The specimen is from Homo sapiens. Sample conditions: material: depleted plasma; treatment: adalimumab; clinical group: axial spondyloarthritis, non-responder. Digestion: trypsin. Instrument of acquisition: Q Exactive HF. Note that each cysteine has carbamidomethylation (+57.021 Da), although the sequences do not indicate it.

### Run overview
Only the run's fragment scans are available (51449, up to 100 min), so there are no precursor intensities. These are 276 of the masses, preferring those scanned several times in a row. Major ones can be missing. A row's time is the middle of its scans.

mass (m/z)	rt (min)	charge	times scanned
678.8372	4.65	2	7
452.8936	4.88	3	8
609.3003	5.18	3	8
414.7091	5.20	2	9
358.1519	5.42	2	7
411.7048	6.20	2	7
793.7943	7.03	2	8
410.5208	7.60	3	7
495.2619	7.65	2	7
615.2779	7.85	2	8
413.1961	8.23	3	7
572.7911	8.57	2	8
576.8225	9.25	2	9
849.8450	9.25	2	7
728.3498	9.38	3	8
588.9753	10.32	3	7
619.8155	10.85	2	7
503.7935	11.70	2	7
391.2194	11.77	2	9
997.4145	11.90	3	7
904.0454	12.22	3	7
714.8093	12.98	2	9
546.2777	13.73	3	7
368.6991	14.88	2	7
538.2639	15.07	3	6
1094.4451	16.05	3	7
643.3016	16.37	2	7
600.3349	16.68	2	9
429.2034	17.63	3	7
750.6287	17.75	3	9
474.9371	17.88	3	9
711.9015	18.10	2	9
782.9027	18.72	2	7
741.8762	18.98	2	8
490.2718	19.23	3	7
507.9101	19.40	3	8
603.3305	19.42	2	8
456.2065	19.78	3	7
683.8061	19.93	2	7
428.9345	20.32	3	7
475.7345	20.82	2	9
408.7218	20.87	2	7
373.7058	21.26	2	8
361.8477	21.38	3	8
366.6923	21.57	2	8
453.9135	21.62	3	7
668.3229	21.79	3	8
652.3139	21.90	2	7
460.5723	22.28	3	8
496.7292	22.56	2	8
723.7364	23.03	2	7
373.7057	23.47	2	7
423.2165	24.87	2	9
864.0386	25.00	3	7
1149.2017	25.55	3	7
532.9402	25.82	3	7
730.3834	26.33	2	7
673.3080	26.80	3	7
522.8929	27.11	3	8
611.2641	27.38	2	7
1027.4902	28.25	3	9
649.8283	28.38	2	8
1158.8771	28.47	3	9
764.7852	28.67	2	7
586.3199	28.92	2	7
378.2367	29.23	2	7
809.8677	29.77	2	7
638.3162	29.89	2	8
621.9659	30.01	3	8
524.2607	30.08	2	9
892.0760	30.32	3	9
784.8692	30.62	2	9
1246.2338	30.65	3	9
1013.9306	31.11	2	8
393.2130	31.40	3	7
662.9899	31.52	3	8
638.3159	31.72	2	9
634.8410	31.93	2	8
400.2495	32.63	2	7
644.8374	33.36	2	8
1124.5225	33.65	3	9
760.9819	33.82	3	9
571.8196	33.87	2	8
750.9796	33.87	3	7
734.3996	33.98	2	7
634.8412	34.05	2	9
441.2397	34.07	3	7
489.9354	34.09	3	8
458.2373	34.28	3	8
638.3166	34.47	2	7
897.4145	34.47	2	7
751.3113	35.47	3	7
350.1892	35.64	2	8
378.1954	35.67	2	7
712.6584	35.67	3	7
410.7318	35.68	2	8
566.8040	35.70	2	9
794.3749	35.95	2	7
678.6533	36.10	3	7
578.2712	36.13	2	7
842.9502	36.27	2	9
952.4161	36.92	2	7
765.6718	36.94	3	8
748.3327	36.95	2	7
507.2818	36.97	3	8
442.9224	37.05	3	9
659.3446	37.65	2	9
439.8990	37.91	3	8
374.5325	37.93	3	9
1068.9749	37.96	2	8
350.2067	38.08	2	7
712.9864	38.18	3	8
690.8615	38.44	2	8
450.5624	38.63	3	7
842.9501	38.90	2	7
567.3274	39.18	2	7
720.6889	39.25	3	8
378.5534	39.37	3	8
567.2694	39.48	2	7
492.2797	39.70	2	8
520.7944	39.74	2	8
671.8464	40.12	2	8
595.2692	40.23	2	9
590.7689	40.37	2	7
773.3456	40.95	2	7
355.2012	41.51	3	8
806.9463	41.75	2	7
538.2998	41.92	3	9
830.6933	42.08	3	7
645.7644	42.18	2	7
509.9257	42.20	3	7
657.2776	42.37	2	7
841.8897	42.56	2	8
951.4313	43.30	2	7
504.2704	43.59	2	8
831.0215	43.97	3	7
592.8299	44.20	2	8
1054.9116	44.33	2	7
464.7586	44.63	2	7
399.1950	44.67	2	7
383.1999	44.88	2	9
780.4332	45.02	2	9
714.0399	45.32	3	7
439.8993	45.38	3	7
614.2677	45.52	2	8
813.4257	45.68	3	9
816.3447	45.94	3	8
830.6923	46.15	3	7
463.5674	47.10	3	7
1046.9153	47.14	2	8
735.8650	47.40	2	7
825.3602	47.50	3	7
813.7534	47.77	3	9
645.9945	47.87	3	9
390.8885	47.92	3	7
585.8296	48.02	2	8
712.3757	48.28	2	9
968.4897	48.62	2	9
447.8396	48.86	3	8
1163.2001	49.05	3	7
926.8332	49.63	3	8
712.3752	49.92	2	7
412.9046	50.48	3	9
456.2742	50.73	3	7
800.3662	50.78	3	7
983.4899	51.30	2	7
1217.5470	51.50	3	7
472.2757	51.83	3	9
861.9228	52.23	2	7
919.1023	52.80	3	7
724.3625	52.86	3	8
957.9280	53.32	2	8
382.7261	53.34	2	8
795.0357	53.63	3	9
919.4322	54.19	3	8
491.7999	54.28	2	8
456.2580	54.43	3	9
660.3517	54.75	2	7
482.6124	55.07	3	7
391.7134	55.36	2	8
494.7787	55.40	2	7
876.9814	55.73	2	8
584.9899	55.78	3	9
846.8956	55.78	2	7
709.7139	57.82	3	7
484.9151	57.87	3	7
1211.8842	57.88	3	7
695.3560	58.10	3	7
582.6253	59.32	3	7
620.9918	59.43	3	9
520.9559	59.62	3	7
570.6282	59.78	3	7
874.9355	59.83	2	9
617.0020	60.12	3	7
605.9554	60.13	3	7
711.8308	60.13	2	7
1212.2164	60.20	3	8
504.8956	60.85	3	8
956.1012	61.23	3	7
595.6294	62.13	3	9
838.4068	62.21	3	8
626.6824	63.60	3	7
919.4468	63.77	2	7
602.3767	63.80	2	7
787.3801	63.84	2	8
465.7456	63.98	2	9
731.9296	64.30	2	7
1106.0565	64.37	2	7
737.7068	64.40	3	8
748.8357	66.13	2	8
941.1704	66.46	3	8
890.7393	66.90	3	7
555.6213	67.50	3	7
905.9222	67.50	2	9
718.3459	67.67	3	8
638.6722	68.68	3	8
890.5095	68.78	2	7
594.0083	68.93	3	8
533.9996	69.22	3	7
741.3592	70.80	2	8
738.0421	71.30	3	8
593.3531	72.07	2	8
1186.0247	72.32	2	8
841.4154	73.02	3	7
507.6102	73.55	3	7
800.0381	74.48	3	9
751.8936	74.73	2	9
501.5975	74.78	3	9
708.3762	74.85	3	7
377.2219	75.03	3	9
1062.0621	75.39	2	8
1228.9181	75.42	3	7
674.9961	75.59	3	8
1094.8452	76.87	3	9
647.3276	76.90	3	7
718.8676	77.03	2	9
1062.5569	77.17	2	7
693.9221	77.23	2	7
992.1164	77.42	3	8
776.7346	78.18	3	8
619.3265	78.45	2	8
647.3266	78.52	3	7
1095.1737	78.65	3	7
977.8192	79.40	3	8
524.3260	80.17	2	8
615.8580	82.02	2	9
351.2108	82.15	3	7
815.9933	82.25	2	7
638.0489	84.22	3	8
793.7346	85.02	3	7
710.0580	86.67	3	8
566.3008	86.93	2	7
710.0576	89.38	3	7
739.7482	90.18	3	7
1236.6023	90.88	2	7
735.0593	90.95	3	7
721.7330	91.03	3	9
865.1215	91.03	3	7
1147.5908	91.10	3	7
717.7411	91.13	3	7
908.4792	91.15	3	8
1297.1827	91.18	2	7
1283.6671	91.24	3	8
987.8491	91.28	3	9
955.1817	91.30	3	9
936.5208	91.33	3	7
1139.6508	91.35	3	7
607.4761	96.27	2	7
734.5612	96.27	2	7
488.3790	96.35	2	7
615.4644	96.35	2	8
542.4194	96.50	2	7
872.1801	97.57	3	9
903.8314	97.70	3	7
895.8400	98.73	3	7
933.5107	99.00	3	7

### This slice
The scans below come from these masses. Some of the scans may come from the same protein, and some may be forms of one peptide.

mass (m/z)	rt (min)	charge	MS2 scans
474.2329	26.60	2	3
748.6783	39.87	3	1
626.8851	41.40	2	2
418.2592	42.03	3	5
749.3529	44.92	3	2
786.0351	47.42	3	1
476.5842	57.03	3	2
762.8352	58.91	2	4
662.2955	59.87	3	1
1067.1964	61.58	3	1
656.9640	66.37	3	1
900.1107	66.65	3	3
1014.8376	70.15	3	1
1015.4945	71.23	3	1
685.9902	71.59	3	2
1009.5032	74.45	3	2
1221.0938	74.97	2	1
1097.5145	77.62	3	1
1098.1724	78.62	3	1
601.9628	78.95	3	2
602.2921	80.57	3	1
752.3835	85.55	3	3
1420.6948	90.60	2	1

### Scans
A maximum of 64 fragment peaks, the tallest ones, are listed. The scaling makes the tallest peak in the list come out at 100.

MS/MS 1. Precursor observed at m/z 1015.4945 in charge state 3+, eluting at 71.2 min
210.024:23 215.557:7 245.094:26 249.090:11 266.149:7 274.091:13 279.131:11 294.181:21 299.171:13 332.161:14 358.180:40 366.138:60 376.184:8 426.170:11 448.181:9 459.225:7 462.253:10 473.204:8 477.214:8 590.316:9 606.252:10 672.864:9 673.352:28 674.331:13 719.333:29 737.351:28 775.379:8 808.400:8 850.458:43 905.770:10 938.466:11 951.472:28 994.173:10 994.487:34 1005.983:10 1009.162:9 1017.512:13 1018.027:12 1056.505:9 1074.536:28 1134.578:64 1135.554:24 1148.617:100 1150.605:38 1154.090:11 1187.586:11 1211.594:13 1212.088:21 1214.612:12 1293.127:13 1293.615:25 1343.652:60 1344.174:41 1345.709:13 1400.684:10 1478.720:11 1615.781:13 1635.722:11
Top hit: M[+15.9949]PITYDNGFLFIHTDKPVYTPDQ[+0.9840]SVK as its M+1 isotope, probability 0.65; else M[+15.9949]PITYDN[+0.9840]GFLFIHTDKPVYTPDQ[+0.9840]SVK, probability 0.15
The 1 Da shift has two readings: isotope or deamidation.
Source protein: Complement C5 (C5, P01031)
Peak identities (best match): y10+ 1134.578, y23++ 1343.652, b3+ 358.180, b2+ 245.094, y21++ 13C 1212.088, b3-CH4SO+ 294.181, y22++ 1293.127, y6+ 674.331, y21++ 1211.594, y14+ 1615.781, y16++ 938.466, y13+ 1478.720, y20++ 1154.090, y4+ 462.253, parent-H2O+++ 1009.162, y14++ 808.400, y7+ 775.379, b4+ 459.225

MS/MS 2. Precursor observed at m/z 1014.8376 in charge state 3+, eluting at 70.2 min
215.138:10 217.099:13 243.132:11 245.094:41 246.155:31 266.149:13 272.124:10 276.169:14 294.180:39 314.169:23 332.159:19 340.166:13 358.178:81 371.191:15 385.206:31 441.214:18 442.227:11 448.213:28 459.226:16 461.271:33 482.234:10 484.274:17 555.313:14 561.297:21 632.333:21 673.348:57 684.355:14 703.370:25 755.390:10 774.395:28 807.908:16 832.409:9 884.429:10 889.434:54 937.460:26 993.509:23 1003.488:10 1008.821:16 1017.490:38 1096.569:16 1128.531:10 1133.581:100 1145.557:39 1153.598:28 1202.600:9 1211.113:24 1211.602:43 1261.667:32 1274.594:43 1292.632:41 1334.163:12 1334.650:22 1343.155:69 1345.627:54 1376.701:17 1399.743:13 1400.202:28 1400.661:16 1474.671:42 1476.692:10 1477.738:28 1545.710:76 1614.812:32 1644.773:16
Top hit: M[+15.9949]PITYDNGFLFIHTDKPVYTPDQSVK, probability 0.99
Source protein: Complement C5 (C5, P01031)
Peak identities: y10+ 1133.581, b3+ 358.178, y23++ 1343.155, y6+ 673.348, b2+ 245.094, y22++ 1292.632, b3-CH4SO+ 294.180, y4+ 461.271, y11+ 1261.667, y14+ 1614.812, y20++ 1153.598, y7+ 774.395, y13+ 1477.738, y8+ 937.460, y21++ 1211.113, y23-NH3++ 1334.650, b4-H2O+ 441.214, y12+ 1376.701, parent-H2O+++ 1008.821, y19++ 1096.569, y14++ 807.908, b4+ 459.226, b3-H2O+ 340.166, a2+ 217.099, y23-H2O++ 1334.163, TDKP internal 442.227, HTDK internal 482.234, IT internal 215.138, y21-NH3++ 1202.600

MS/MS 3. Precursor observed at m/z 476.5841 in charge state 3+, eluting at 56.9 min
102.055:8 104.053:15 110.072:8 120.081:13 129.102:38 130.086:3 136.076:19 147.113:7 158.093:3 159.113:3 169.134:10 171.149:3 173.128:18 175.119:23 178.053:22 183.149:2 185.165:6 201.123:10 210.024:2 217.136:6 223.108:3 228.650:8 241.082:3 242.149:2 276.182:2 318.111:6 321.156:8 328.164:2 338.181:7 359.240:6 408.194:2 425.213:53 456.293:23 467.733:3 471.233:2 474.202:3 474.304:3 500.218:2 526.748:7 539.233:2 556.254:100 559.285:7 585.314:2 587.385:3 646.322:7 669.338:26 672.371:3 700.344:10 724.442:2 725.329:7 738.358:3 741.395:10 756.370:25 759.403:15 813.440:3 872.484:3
Top hit: LKEGMLSIMSYR, probability 0.95
Source protein: Complement C5 (C5, P01031)
Peak identities: y4+ 556.254, y3+ 425.213, y5+ 669.338, y6+ 756.370, y1+ 175.119, Imm-Y 136.076, LS-CO internal 173.128, b7+ 759.403, Imm-M 104.053, b7-H2O+ 741.395, LS internal 201.123, Imm-E 102.055, y2-NH3+ 321.156, y2+ 338.181, b5+ 559.285, EGM internal 318.111, b6+ 672.371, b8+ 872.484, y6-H2O+ 738.358, y1-NH3+ 158.093, y4-NH3+ 539.233

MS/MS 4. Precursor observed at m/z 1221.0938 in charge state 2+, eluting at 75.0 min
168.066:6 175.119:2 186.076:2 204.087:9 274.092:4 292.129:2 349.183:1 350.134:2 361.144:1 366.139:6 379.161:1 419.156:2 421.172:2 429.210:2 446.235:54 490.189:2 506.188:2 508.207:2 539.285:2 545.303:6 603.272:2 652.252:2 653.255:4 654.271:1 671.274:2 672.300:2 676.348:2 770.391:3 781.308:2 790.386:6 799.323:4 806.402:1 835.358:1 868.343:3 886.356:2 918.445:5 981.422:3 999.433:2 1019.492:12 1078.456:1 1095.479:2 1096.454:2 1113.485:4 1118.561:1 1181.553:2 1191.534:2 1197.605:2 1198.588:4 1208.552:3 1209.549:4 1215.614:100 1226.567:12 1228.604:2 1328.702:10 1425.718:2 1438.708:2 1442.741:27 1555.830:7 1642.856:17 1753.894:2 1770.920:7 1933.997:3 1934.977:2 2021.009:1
Top hit: FSDASYQSINIPVTQNMVPSSR, probability 0.99
Source protein: Complement C5 (C5, P01031)
Peak identities: y11+ 1215.614, y4+ 446.235, y13+ 1442.741, y15+ 1642.856, y9+ 1019.492, b11+ 1226.567, y12+ 1328.702, y16+ 1770.920, y14+ 1555.830, y7+ 790.386, y5+ 545.303, y8+ 918.445, b10+ 1113.485, y11-NH3+ 1198.588, b6-H2O+ 653.255, b7+ 799.323, b11-NH3+ 1209.549, b11-H2O+ 1208.552, b8-H2O+ 868.343, b9-H2O+ 981.422, b10-H2O+ 1095.479, b5-H2O+ 490.189, y6+ 676.348, b4+ 421.172, b5+ 508.207, b3+ 350.134, b7-H2O+ 781.308, b9+ 999.433, y16-NH3+ 1753.894, y13-NH3+ 1425.718, y11-H2O+ 1197.605, b10-NH3+ 1096.454, y4-NH3+ 429.210, b8+ 886.356, y1+ 175.119, YQ internal 292.129, SYQ internal 379.161, y10+ 1118.561, y18+ 2021.009, y3+ 349.183

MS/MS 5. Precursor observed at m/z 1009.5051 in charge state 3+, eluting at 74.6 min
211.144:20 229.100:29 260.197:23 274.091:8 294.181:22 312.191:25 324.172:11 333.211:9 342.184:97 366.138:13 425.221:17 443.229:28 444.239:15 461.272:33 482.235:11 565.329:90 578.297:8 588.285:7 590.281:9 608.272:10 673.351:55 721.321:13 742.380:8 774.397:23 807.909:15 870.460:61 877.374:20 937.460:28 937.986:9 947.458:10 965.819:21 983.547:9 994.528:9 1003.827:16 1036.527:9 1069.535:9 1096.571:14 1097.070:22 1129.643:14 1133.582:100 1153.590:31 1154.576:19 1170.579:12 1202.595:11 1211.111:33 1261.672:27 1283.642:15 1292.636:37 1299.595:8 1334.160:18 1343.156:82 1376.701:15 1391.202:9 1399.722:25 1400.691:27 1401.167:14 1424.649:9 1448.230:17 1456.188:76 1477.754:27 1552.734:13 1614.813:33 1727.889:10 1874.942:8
Against scan 2, the neutral mass is about 16.00 Da lighter. Shared peaks include scan 2's y13+, y14+, y14++, y19++, y20++, y21++, y22++ and y23++. Shifted by that mass: that scan's b2+ to 229.100, b3+ to 342.184, b4+ to 443.229.
Top hit: MPITYDNGFLFIHTDKPVYTPDQSVK, probability 0.99
Source protein: Complement C5 (C5, P01031)
Peak identities: y10+ 1133.582, b3+ 342.184, y23++ 1343.156, y6+ 673.351, y22++ 1292.636, y4+ 461.272, y14+ 1614.813, y21++ 1211.111, y20++ 1153.590, b2+ 229.100, b4+ 443.229, y8+ 937.460, y13+ 1477.754, y11+ 1261.672, PIT internal 312.191, y7+ 774.397, y19++ 13C 1097.070, PIT-H2O internal 294.181, y25+++ 965.819, PI internal 211.144, y23-H2O++ 1334.160, b4-H2O+ 425.221, y25++ 1448.230, parent-NH3+++ 1003.827, y4-NH3+ 444.239, y14++ 807.909, y12+ 1376.701, y19++ 1096.571, b6+ 721.321, y21-NH3++ 1202.595, b3-H2O+ 324.172, HTDK internal 482.235, y15+ 1727.889, b16++ 947.458, y3+ 333.211, PITYD internal 590.281, y16++ 937.986, y17++ 994.528, y24-NH3++ 1391.202, y9+ 1036.527, b11+ 1299.595, y16+ 1874.942, b5-H2O+ 588.285

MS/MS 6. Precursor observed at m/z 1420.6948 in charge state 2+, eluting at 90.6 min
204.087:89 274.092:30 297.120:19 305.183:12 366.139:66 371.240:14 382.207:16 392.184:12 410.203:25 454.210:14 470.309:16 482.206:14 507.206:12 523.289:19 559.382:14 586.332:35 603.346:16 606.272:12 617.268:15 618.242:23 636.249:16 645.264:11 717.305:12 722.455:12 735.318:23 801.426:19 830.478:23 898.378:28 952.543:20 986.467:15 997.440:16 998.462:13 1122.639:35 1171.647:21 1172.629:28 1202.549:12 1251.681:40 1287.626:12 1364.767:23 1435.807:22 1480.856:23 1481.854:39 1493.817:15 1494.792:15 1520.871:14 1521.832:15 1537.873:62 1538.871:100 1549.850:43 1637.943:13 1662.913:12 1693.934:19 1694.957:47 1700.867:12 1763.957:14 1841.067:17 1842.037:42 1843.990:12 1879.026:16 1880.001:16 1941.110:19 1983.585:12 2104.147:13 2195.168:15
Top hit: YGGGFYSTQDTINAIEGLTEYSLLVK as its M+1 isotope, probability 0.50; else YGGGFYSTQ[+0.9840]DTINAIEGLTEYSLLVK, probability 0.35
The 1 Da shift has two readings: isotope or deamidation.
Source protein: Complement C5 (C5, P01031)
Peak identities (best match): y14+ 1549.850, y11+ 1251.681, y10+ 1122.639, y12+ 1364.767, y13+ 1435.807, y8+ 952.543, y17+ 1879.026, y20+ 2195.168, y16+ 1763.957, a5+ 454.210, b5+ 482.206, y5+ 559.382, y15+ 1662.913, y6+ 722.455, b6+ 645.264

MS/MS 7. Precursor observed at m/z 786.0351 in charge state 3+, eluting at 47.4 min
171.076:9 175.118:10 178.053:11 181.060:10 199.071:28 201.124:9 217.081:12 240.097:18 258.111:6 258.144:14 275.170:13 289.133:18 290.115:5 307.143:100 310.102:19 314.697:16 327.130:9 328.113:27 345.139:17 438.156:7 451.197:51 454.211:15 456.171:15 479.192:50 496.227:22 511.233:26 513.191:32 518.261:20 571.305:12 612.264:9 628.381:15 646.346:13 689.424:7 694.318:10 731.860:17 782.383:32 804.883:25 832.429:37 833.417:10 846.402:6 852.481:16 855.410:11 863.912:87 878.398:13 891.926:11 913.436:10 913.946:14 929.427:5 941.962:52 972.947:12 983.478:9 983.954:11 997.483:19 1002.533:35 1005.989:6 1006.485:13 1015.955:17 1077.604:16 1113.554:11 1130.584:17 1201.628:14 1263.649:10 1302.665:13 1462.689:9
Top hit: ESEQGVYTCTAQGIWKNEQK, probability 0.99
Source protein: Complement C1r subcomponent (C1R, P00736)
Peak identities: y14++ 863.912, y16++ 941.962, y6+ 832.429, y8+ 1002.533, y13++ 782.383, b5-H2O+ 513.191, b2-H2O+ 199.071, b3-H2O+ 328.113, y4+ 518.261, y17-NH3++ 997.483, y12++ 731.860, y9+ 1130.584, SEQ internal 345.139, b4-H2O+ 456.171, y10+ 1201.628, y2-NH3+ 258.144, y5+ 646.346, y11+ 1302.665, y2+ 275.170, y17++ 13C 1006.485, b2+ 217.081, y9-NH3+ 1113.554, y14-NH3++ 855.410, y15++ 913.436, y12+ 1462.689, SEQ-H2O internal 327.130, b6-H2O+ 612.264, y17++ 1005.989

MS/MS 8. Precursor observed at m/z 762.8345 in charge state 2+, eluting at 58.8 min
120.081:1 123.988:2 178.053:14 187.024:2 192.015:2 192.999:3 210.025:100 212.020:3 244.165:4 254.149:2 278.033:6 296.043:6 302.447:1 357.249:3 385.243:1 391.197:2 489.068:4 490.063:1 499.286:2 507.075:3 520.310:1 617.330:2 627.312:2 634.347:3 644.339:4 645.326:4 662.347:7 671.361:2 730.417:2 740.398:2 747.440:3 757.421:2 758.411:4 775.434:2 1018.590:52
Top hit: KFHDACLDM[+15.9949]M[+15.9949]PK, probability 0.60
Source protein: Probable G-protein coupled receptor 63 (GPR63, Q9BZJ6), if the peptide is right
Peak identities: y2+ 244.165, y3+ 391.197, Imm-F 120.081

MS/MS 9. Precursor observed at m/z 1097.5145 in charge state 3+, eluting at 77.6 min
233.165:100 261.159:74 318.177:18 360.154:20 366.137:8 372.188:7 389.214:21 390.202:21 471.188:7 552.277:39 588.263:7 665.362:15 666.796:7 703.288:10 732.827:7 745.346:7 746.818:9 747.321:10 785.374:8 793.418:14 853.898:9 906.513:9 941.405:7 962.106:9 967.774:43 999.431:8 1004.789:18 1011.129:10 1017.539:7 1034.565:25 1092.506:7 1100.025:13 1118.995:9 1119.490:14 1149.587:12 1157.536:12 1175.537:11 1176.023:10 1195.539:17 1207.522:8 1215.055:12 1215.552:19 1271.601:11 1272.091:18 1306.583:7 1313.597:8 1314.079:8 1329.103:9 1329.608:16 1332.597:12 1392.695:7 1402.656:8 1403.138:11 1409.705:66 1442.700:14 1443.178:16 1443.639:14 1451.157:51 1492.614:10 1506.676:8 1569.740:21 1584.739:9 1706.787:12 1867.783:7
Top hit: FLEPFDIDDHQQVHCPYDQLQIYANGK, probability 0.99
Source protein: Complement C1r subcomponent (C1R, P00736)
Peak identities: a2+ 233.165, b2+ 261.159, y12+ 1409.705, y24++ 1451.157, y24+++ 967.774, y5+ 552.277, y9+ 1034.565, y13+ 1569.740, b3+ 390.202, y4+ 389.214, PFD internal 360.154, y20++ 13C 1215.552, y3+ 318.177, y22++ 13C 1329.608, y6+ 665.362, y7+ 793.418, y18++ 1100.025, y14+ 1706.787, y19++ 1157.536, y20++ 1215.055, y10+ 1149.587, y21++ 1271.601, PFDIDD internal 703.288, y8+ 906.513, y22++ 1329.103, b13+ 1584.739, y14++ 853.898, y23++ 1402.656, y25-H2O++ 1506.676, b21++ 1313.597, y13++ 785.374, y9-NH3+ 1017.539, PFDID internal 588.263, y12-NH3+ 1392.695, b9+ 1092.506, PYDQLQ internal 745.346, b3-H2O+ 372.188, b15++ 941.405

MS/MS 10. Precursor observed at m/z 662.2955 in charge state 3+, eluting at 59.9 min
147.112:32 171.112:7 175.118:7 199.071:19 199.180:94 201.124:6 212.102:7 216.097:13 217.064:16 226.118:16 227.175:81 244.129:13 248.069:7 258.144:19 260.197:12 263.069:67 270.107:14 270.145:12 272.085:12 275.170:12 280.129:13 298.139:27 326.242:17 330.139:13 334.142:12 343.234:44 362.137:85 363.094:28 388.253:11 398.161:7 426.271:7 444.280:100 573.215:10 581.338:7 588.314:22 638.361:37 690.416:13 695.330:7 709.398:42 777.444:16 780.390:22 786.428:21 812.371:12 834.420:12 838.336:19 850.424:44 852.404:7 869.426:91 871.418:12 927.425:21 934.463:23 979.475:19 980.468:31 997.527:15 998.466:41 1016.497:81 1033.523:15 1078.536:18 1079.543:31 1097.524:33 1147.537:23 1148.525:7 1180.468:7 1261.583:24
Top hit: M[+15.9949]DVFSQNMFCAGHPSLK, probability 0.99
Source protein: Complement C1r subcomponent (C1R, P00736)
Peak identities: y4+ 444.280, y8+ 869.426, b3+ 362.137, y9+ 1016.497, b2+ 263.069, y7+ 709.398, y6+ 638.361, y1+ 147.112, b3-CH4SO+ 298.139, y11+ 1261.583, y10+ 1147.537, b7+ 838.336, b2-CH4SO+ 199.071, SQ internal 216.097, SQN internal 330.139, y14++ 812.371, a3+ 334.142, y2+ 260.197, y8-NH3+ 852.404, y4-H2O+ 426.271, y5+ 581.338, SL internal 201.124

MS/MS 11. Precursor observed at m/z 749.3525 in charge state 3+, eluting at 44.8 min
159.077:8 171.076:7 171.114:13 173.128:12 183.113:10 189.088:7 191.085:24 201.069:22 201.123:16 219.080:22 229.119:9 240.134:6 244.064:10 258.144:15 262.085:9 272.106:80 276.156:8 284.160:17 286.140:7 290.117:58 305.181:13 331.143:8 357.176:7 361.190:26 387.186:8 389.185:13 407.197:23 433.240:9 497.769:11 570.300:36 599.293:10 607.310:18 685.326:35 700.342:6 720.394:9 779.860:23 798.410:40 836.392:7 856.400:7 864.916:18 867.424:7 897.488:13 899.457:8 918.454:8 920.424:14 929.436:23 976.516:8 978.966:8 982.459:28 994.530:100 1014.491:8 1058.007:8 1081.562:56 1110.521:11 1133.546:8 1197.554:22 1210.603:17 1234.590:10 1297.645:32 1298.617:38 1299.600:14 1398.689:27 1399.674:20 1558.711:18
Top hit: MSAVEGICTSESPVIDHQGTK, probability 0.99
Source protein: Complement C5 (C5, P01031)
Peak identities: y9+ 994.530, b3-H2O+ 272.106, b3+ 290.117, y10+ 1081.562, y7+ 798.410, y5+ 570.300, y6+ 685.326, y12+ 1297.645, y13+ 1398.689, a4+ 361.190, a2+ 191.085, y14++ 779.860, y17++ 929.436, b2-H2O+ 201.069, b2+ 219.080, y16++ 864.916, y14+ 1558.711, y11+ 1210.603, SPV internal 284.160, SAV internal 258.144, y17-H2O++ 920.424, AV internal 171.114, b4+ 389.185, y8+ 897.488, y3+ 305.181, y9++ 497.769, VE internal 229.119, y4+ 433.240, CT internal 262.085, SA internal 159.077, y18++ 978.966, y9-H2O+ 976.516, y19++ 1014.491, SAVE internal 387.186, GIC internal 331.143, y20++ 1058.007, TS-H2O internal 171.076, VEG internal 286.140, TS internal 189.088, y16-NH3++ 856.400, AVEG internal 357.176, SAV-H2O internal 240.134
Likely interfering peptide: VTTSQDM[+15.9949]LSIMEK, 2+, precursor 749.86. Ions: b2+ 201.123, y2+ 276.156, y3+ 407.197, y5+ 607.310, y6+ 720.394, y8+ 982.459, y9+ 1110.521, y10+ 1197.554

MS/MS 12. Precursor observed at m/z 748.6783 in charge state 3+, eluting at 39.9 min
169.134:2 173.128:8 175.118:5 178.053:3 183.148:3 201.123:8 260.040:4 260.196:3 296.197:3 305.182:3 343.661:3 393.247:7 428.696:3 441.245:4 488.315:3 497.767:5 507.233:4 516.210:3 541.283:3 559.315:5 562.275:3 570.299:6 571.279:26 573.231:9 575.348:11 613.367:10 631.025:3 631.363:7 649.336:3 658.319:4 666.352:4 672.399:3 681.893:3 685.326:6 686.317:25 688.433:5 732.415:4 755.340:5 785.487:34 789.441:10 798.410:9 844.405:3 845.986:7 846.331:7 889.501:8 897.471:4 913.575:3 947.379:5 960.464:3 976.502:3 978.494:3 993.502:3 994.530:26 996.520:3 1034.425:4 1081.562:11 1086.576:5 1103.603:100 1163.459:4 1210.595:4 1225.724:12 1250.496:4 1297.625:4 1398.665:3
Relative to scan 11, the neutral mass is about 2.02 Da lighter. The peaks in common include scan 11's y7+, y8+, y9+, y9++, y10+, y11+, y12+ and y13+.
Top hit: M[+15.9949]SAVE[-18.0106]GICTSESPVIDHQGTK, probability 0.50; else M[+15.9949]S[-18.0106]AVEGICTSESPVIDHQGTK, probability 0.35
The fragments leave the site open.
Source protein: Complement C5 (C5, P01031)
Peak identities (best match): y9+ 994.530, b7+ 686.317, y10+ 1081.562, y7+ 798.410, b6+ 573.231, y5+ 570.299, y6+ 685.326, y9++ 497.767, b9+ 947.379, b12+ 1250.496, y12+ 1297.625, y11+ 1210.595, b11+ 1163.459, b10+ 1034.425, y8+ 897.471, a7+ 658.319, b5+ 516.210, y13+ 1398.665, y3+ 305.182, y9-H2O+ 976.502, y10++ 541.283

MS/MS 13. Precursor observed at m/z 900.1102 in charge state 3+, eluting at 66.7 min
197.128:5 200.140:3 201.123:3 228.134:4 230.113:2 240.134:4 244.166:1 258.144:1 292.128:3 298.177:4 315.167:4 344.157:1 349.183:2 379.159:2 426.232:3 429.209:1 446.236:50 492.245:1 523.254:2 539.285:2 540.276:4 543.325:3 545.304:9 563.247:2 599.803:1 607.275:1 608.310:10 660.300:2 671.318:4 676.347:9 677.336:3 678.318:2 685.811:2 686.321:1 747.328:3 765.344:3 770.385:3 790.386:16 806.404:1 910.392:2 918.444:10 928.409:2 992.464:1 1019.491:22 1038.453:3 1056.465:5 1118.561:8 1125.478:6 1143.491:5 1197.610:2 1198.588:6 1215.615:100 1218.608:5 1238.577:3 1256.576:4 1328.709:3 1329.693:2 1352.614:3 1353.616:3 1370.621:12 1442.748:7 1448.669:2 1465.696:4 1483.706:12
Relative to scan 4, this peptide measures about 257.14 Da heavier. The peaks in common include scan 4's y6+, y7+, y8+, y9+, y10+, y11+, y12+ and y13+. Shifted by that mass: scan 4's b3+ to 607.275 (b5+ here), b5+ to 765.344 (b7+ here), b7+ to 1056.465 (b9+ here), b8+ to 1143.491 (b10+ here), b9+ to 1256.576 (b11+ here).
Top hit: EKFSDASYQSINIPVTQNMVPSSR, probability 0.99
Source protein: Complement C5 (C5, P01031)
Peak identities: y11+ 1215.615, y4+ 446.236, y9+ 1019.491, y7+ 790.386, b13+ 1483.706, b12+ 1370.621, y11++ 608.310, y8+ 918.444, y6+ 676.347, y5+ 545.304, y10+ 1118.561, y13+ 1442.748, b10-H2O+ 1125.478, y11-NH3+ 1198.588, b10+ 1143.491, b9+ 1056.465, PV internal 197.128, b2-H2O+ 240.134, b13-H2O+ 1465.696, PVTQNM internal 671.318, b11+ 1256.576, PVTQN internal 540.276, SIN internal 315.167, PVT internal 298.177, IN internal 228.134, IN-CO internal 200.140, b12-H2O+ 13C 1353.616, b9-H2O+ 1038.453, b7-H2O+ 747.328, SI internal 201.123, b12-H2O+ 1352.614, b11-H2O+ 1238.577, b7+ 765.344, PVTQ internal 426.232, y12+ 1328.709, YQ internal 292.128, b8+ 928.409, y11-H2O+ 1197.610, b12++ 685.811, b10-H2O++ 563.247, TQ internal 230.113, b6-H2O+ 660.300, y3+ 349.183, SYQ internal 379.159, b8-H2O+ 910.392, y4-NH3+ 429.209, TQN internal 344.157, b5+ 607.275, b2+ 258.144, b4+ 492.245, y11-NH3++ 599.803

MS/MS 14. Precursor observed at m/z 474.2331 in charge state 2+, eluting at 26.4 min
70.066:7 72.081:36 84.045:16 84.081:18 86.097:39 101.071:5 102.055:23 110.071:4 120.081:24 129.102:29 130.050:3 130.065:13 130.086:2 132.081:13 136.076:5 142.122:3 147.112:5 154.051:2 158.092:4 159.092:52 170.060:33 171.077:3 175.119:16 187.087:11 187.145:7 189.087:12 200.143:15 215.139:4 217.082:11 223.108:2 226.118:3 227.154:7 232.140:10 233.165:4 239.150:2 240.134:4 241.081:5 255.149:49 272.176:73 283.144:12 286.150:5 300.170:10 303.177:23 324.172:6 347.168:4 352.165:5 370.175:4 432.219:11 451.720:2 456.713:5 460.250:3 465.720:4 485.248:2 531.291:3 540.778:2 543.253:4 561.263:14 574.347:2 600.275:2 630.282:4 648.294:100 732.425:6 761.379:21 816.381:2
Top hit: WLSEEQR, probability 0.99
Source protein: Complement C5 (C5, P01031)
Peak identities: y5+ 648.294, a2+ 272.176, Imm-W 159.092, Imm-L/I 86.097, y2+ 303.177, Imm-E 102.055, y6+ 761.379, Imm-E-H2O 84.045, y1+ 175.119, y4+ 561.263, SE-CO internal 189.087, y3+ 432.219, SE internal 217.082, b2+ 300.170, y2-NH3+ 286.150, Imm-Q 101.071, y5-H2O+ 630.282, parent-NH3++ 465.720, y1-NH3+ 158.092, y4-H2O+ 543.253

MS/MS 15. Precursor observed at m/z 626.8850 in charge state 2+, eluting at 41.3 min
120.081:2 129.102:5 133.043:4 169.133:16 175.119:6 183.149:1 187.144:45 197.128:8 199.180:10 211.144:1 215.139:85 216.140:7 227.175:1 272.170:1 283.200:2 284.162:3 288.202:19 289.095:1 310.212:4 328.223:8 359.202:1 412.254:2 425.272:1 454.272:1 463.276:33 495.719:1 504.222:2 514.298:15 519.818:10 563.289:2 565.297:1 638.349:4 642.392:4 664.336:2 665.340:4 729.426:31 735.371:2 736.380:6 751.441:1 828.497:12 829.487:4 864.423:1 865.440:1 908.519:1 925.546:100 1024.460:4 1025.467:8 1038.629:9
Top hit: TLLPVSKPEIR, probability 0.99
Source protein: Complement C5 (C5, P01031)
Peak identities: y8+ 925.546, b2+ 215.139, a2+ 187.144, y8++ 463.276, y6+ 729.426, y2+ 288.202, y4+ 514.298, y7+ 828.497, LL-CO internal 199.180, y9++ 519.818, y9+ 1038.629, b3+ 328.223, b2-H2O+ 197.128, b2+ 13C 216.140, y1+ 175.119, PVSKPE internal 638.349, y5+ 642.392, b3-H2O+ 310.212, PVS internal 284.162, PVSK internal 412.254, b4+ 425.272, y8-H2O++ 454.272, y8-NH3+ 908.519, LL internal 227.175, LP-CO internal 183.149, LP internal 211.144

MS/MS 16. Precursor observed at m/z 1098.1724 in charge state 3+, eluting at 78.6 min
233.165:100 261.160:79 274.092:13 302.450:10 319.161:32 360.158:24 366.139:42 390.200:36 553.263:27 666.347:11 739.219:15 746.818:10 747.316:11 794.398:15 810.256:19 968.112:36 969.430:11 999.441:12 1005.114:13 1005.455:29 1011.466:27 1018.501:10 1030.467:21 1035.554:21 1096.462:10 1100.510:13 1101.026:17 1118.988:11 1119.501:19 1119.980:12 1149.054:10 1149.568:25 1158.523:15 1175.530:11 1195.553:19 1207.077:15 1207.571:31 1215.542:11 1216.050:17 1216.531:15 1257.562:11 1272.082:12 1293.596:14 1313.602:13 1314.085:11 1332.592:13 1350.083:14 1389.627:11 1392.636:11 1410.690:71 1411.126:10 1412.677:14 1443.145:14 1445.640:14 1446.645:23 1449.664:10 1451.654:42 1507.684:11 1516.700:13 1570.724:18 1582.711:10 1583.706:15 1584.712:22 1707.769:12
Top hit: FLEPFDIDDHQQVHCPYDQLQIYAN[+0.9840]GK as its M+1 isotope, probability 0.90
Source protein: Complement C1r subcomponent (C1R, P00736)
Peak identities: a2+ 233.165, b2+ 261.160, y12+ 1410.690, b23++ 1451.654, y24+++ 968.112, b3+ 390.200, y3+ 319.161, y5+ 553.263, PFD internal 360.158, b13+ 1584.712, y9+ 1035.554, y13+ 1570.724, y20++ 13C 1216.050, y7+ 794.398, b23-NH3++ 1443.145, b21++ 1313.602, y18++ 1100.510, b18-H2O++ 1119.980, y21++ 1272.082, y14+ 1707.769, y25-NH3++ 1507.684, y20++ 1215.542, y6+ 666.347, y9-NH3+ 1018.501

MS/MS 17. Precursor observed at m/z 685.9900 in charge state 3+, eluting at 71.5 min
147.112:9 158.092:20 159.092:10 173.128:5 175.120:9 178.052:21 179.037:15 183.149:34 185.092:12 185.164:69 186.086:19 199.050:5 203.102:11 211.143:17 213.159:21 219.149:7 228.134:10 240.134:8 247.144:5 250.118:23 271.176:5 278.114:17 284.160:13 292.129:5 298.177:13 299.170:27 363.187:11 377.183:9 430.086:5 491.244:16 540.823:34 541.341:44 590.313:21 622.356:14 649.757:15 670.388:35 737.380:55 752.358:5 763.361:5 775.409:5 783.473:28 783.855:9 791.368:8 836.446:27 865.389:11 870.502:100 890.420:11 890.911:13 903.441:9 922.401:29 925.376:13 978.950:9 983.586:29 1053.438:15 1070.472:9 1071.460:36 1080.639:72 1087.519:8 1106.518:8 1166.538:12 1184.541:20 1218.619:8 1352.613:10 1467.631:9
Top hit: VLNYVDWIKKEM[+15.9949]EEED, probability 0.99
Source protein: Complement C1r subcomponent (C1R, P00736)
Peak identities: a2+ 185.164, y14++ 922.401, b2+ 213.159, y8+ 1053.438, y9+ 1166.538, y13++ 865.389, y10+ 1352.613, Imm-W 159.092, y11+ 1467.631, y15++ 978.950, y12++ 783.855

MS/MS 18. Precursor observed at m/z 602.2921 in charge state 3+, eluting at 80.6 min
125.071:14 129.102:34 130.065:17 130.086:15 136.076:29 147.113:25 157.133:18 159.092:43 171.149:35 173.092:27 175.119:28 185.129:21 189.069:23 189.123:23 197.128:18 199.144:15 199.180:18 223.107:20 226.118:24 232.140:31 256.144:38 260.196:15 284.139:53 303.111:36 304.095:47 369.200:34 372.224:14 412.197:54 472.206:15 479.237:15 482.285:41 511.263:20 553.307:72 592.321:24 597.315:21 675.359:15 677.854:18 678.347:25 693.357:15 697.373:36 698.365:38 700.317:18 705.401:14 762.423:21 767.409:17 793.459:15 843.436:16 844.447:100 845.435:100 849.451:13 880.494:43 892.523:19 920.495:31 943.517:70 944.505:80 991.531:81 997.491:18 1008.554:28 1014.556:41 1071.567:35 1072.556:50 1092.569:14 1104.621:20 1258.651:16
Top hit: MGNFPWQVFTN[+0.9840]IHGR, probability 0.75; else MGNFPWQ[+0.9840]VFTNIHGR, probability 0.20
The fragments leave the site open.
Source protein: Complement C1r subcomponent (C1R, P00736)
Peak identities (best match): y7+ 845.435, y8+ 944.505, PWQ internal 412.197, y9+ 1072.556, Imm-W 159.092, y4+ 482.285, y6+ 698.365, b3+ 303.111, y3+ 369.200, y2+ 232.140, y1+ 175.119, y11++ 678.347, b2+ 189.069, y5+ 597.315, y10+ 1258.651

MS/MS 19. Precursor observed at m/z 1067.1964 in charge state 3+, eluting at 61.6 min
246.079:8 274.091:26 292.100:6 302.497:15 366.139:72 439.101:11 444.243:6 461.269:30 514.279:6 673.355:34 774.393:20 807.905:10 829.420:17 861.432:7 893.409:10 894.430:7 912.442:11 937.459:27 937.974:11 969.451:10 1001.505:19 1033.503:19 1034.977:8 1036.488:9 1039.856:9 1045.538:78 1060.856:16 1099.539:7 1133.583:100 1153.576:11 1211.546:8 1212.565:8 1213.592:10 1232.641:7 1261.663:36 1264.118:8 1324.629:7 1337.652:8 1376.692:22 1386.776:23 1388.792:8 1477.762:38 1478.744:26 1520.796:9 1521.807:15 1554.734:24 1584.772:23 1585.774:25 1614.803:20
Top hit: RM[+15.9949]PITYDNGFLFIHTDKPVYTPDQSVK as its M+1 isotope, probability 0.60
Source protein: Complement C5 (C5, P01031), if the peptide is right
Peak identities: y10+ 1133.583, y13+ 1477.762, y11+ 1261.663, y6+ 673.355, y4+ 461.269, y8+ 937.459, b13+ 13C 1585.774, b13+ 1584.772, y12+ 1376.692, y7+ 774.393, y14+ 1614.803, b17++ 1033.503, b7-CH4SO+ 829.420, parent-H2O+++ 1060.856, y16++ 937.974, y20++ 1153.576, y14++ 807.905, b7+ 893.409, b16++ 969.451, b10+ 1211.546, b11+ 1324.629, b14++ 861.432, y4-NH3+ 444.243, b4+ 514.279

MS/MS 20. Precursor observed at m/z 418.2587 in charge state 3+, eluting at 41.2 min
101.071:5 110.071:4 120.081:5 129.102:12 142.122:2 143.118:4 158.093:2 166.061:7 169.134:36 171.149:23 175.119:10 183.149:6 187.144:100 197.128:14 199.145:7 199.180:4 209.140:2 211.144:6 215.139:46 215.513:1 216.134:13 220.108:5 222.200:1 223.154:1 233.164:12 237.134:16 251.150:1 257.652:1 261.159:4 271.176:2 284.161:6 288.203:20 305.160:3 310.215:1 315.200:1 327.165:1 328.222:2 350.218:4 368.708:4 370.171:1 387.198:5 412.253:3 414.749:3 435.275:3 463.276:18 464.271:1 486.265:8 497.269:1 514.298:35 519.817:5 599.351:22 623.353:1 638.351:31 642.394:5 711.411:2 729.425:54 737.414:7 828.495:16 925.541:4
Same neutral mass as scan 15, at another charge and at about the same time. Shared peaks include scan 15's y2+, y4+, y5+, y6+, y7+, y8+, y8++ and y9++.
Top hit: TLLPVSKPEIR, probability 0.99
Source protein: Complement C5 (C5, P01031)
Peak identities: a2+ 187.144, y6+ 729.425, b2+ 215.139, y4+ 514.298, PVSKPE internal 638.351, y2+ 288.203, y8++ 463.276, y7+ 828.495, b2-H2O+ 197.128, SK internal 216.134, y1+ 175.119, PVS internal 284.161, LP internal 211.144, LP-CO internal 183.149, y9++ 519.817, y5+ 642.394, y8+ 925.541, parent-H2O+++ 412.253, y7++ 414.749, y2-NH3+ 271.176, y1-NH3+ 158.093, b3+ 328.222, y6-H2O+ 711.411, b3-H2O+ 310.215, y4-NH3+ 497.269, y4++ 257.652, VSK internal 315.200

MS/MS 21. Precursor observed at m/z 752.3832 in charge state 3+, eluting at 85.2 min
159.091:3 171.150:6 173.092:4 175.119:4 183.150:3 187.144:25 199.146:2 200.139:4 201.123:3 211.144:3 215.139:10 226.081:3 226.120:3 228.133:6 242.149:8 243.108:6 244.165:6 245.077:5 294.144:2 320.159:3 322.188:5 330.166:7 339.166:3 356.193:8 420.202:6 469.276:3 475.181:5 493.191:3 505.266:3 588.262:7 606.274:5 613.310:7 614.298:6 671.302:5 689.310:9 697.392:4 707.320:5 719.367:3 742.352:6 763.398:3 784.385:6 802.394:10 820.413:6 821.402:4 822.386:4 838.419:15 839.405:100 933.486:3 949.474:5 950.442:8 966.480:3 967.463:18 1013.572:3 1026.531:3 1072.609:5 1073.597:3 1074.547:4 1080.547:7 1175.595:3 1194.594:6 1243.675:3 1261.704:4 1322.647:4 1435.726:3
Top hit: TLDEFTIIQNLQPQ[+0.9840]YQFR, probability 0.55; else TLDEFTIIQNLQPQYQ[+0.9840]FR, probability 0.40
The fragments leave the site open.
Source protein: Complement C1r subcomponent (C1R, P00736)
Peak identities (best match): y6+ 839.405, a2+ 187.144, y7+ 967.463, b7-H2O+ 802.394, b2+ 215.139, b6-H2O+ 689.310, IQN internal 356.193, IQ internal 242.149, y7-NH3+ 950.442, y8+ 1080.547, b5-H2O+ 588.262, y4+ 613.310, b3+ 330.166, y6++ 420.202, b7+ 820.413, y5+ 742.352, y9+ 1194.594, NL internal 228.133, QN internal 243.108, y2+ 322.188, b5+ 606.274, DE internal 245.077, b6+ 707.320, y6-NH3+ 822.386, y10+ 1322.647, NL-CO internal 200.139, y1+ 175.119, QP internal 226.120, IIQN internal 469.276, b10+ 1175.595, b8+ 933.486, DEFT internal 493.191, y11+ 1435.726

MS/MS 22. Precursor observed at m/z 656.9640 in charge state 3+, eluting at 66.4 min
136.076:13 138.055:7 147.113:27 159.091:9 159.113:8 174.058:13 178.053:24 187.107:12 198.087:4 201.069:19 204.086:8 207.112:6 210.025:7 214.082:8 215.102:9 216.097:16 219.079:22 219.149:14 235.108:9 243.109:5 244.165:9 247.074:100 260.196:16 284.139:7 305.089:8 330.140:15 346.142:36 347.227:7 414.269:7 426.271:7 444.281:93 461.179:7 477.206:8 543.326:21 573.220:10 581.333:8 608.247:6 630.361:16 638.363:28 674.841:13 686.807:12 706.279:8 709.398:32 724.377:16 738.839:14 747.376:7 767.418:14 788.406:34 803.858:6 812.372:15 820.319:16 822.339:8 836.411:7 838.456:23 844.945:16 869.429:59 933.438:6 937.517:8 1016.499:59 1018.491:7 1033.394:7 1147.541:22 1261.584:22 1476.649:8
Against scan 10, the neutral mass is about 15.99 Da lighter. The peaks in common include that scan's y5+, y6+, y7+, y8+, y9+, y10+, y11+ and y14++. Moved by the same mass: that scan's b2+ to 247.074, b3+ to 346.142, b7+ to 822.339.
Top hit: MDVFSQNMFCAGHPSLK, probability 0.99
Source protein: Complement C1r subcomponent (C1R, P00736)
Peak identities: b2+ 247.074, y4+ 444.281, y8+ 869.429, y9+ 1016.499, b3+ 346.142, y7+ 709.398, y6+ 638.363, y1+ 147.113, y10+ 1147.541, y11+ 1261.584, a2+ 219.079, y2+ 260.196, SQ internal 216.097, SQN internal 330.140, y14++ 812.372, y13++ 738.839, DV-CO internal 187.107, y12-NH3++ 686.807, DV internal 215.102, FS internal 235.108, y5+ 581.333, FSQN internal 477.206, b7+ 822.339, y3+ 347.227, SQNM internal 461.179, y4-H2O+ 426.271, FS-CO internal 207.112, y14-NH3++ 803.858, QN internal 243.109, SQ-H2O internal 198.087

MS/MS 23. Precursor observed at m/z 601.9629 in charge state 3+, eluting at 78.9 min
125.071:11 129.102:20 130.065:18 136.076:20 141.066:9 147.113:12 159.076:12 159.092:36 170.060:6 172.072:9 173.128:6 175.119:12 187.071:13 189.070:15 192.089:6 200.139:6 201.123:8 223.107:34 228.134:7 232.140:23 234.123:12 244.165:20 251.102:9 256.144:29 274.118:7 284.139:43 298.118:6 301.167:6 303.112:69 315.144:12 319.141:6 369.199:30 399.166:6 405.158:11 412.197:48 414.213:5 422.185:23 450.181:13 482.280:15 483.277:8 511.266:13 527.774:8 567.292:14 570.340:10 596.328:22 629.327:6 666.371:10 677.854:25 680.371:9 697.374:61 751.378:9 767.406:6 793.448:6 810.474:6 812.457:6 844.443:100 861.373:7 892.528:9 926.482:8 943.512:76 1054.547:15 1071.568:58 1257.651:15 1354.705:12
Top hit: MGNFPWQVFTNIHGR, probability 0.99
Source protein: Complement C1r subcomponent (C1R, P00736)
Peak identities: y7+ 844.443, y8+ 943.512, b3+ 303.112, y6+ 697.374, y9+ 1071.568, PWQ internal 412.197, PW internal 284.139, Imm-W 159.092, y3+ 369.199, PW-CO internal 256.144, y11++ 677.854, y2+ 232.140, a4+ 422.185, y5+ 596.328, b2+ 189.070, y9-NH3+ 1054.547, y10+ 1257.651, y4+ 482.280, PWQV internal 511.266, b4+ 450.181, y1+ 175.119, WQ internal 315.144, y11+ 1354.705, GN internal 172.072, y9-NH3++ 527.774, y8-NH3+ 926.482, QV internal 228.134, b7+ 861.373, GNF internal 319.141, y10++ 629.327, QV-CO internal 200.139, y7-NH3++ 414.213

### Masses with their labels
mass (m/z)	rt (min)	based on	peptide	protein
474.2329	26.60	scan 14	WLSEEQR	C5
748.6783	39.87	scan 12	M[+15.9949]SAVE[-18.0106]GICTSESPVIDHQGTK (site uncertain)	C5
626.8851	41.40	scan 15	TLLPVSKPEIR	C5
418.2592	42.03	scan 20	TLLPVSKPEIR	C5
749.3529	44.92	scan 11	MSAVEGICTSESPVIDHQGTK	C5
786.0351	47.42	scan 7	ESEQGVYTCTAQGIWKNEQK	C1R
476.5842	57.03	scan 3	LKEGMLSIMSYR	C5
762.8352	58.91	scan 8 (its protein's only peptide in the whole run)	KFHDACLDM[+15.9949]M[+15.9949]PK (uncertain)	GPR63, if the peptide is right (rests on one peptide)
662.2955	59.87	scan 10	M[+15.9949]DVFSQNMFCAGHPSLK	C1R
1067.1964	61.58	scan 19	RM[+15.9949]PITYDNGFLFIHTDKPVYTPDQSVK as its M+1 isotope (uncertain)	C5, if the peptide is right
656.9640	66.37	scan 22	MDVFSQNMFCAGHPSLK	C1R
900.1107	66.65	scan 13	EKFSDASYQSINIPVTQNMVPSSR	C5
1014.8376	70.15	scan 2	M[+15.9949]PITYDNGFLFIHTDKPVYTPDQSVK	C5
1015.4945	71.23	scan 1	M[+15.9949]PITYDNGFLFIHTDKPVYTPDQ[+0.9840]SVK as its M+1 isotope (uncertain)	C5
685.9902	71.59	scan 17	VLNYVDWIKKEM[+15.9949]EEED	C1R
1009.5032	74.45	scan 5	MPITYDNGFLFIHTDKPVYTPDQSVK	C5
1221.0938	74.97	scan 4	FSDASYQSINIPVTQNMVPSSR	C5
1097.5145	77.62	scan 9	FLEPFDIDDHQQVHCPYDQLQIYANGK	C1R
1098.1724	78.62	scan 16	FLEPFDIDDHQQVHCPYDQLQIYAN[+0.9840]GK as its M+1 isotope	C1R
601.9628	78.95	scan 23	MGNFPWQVFTNIHGR	C1R
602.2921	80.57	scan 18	MGNFPWQVFTN[+0.9840]IHGR (site uncertain)	C1R
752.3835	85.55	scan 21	TLDEFTIIQNLQPQ[+0.9840]YQFR (site uncertain)	C1R
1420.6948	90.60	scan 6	YGGGFYSTQDTINAIEGLTEYSLLVK as its M+1 isotope (uncertain)	C5

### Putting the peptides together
- Scans 1, 2, 3, 4, 5, 6, 11, 12, 13, 14, 15 and 20: 8 peptides of Complement C5 (C5, P01031). These scans cover residues 117-142, 516-539, 756-766, 859-879, 1049-1060 and 1273-1305 of its 1676 residues. Scan 19 may belong here too.
- Scans 7, 9, 10, 16, 17, 18, 21, 22 and 23: 6 peptides of Complement C1r subcomponent (C1R, P00736). These scans cover residues 236-262, 314-331, 421-440, 472-486, 630-646 and 690-705 of its 705 residues.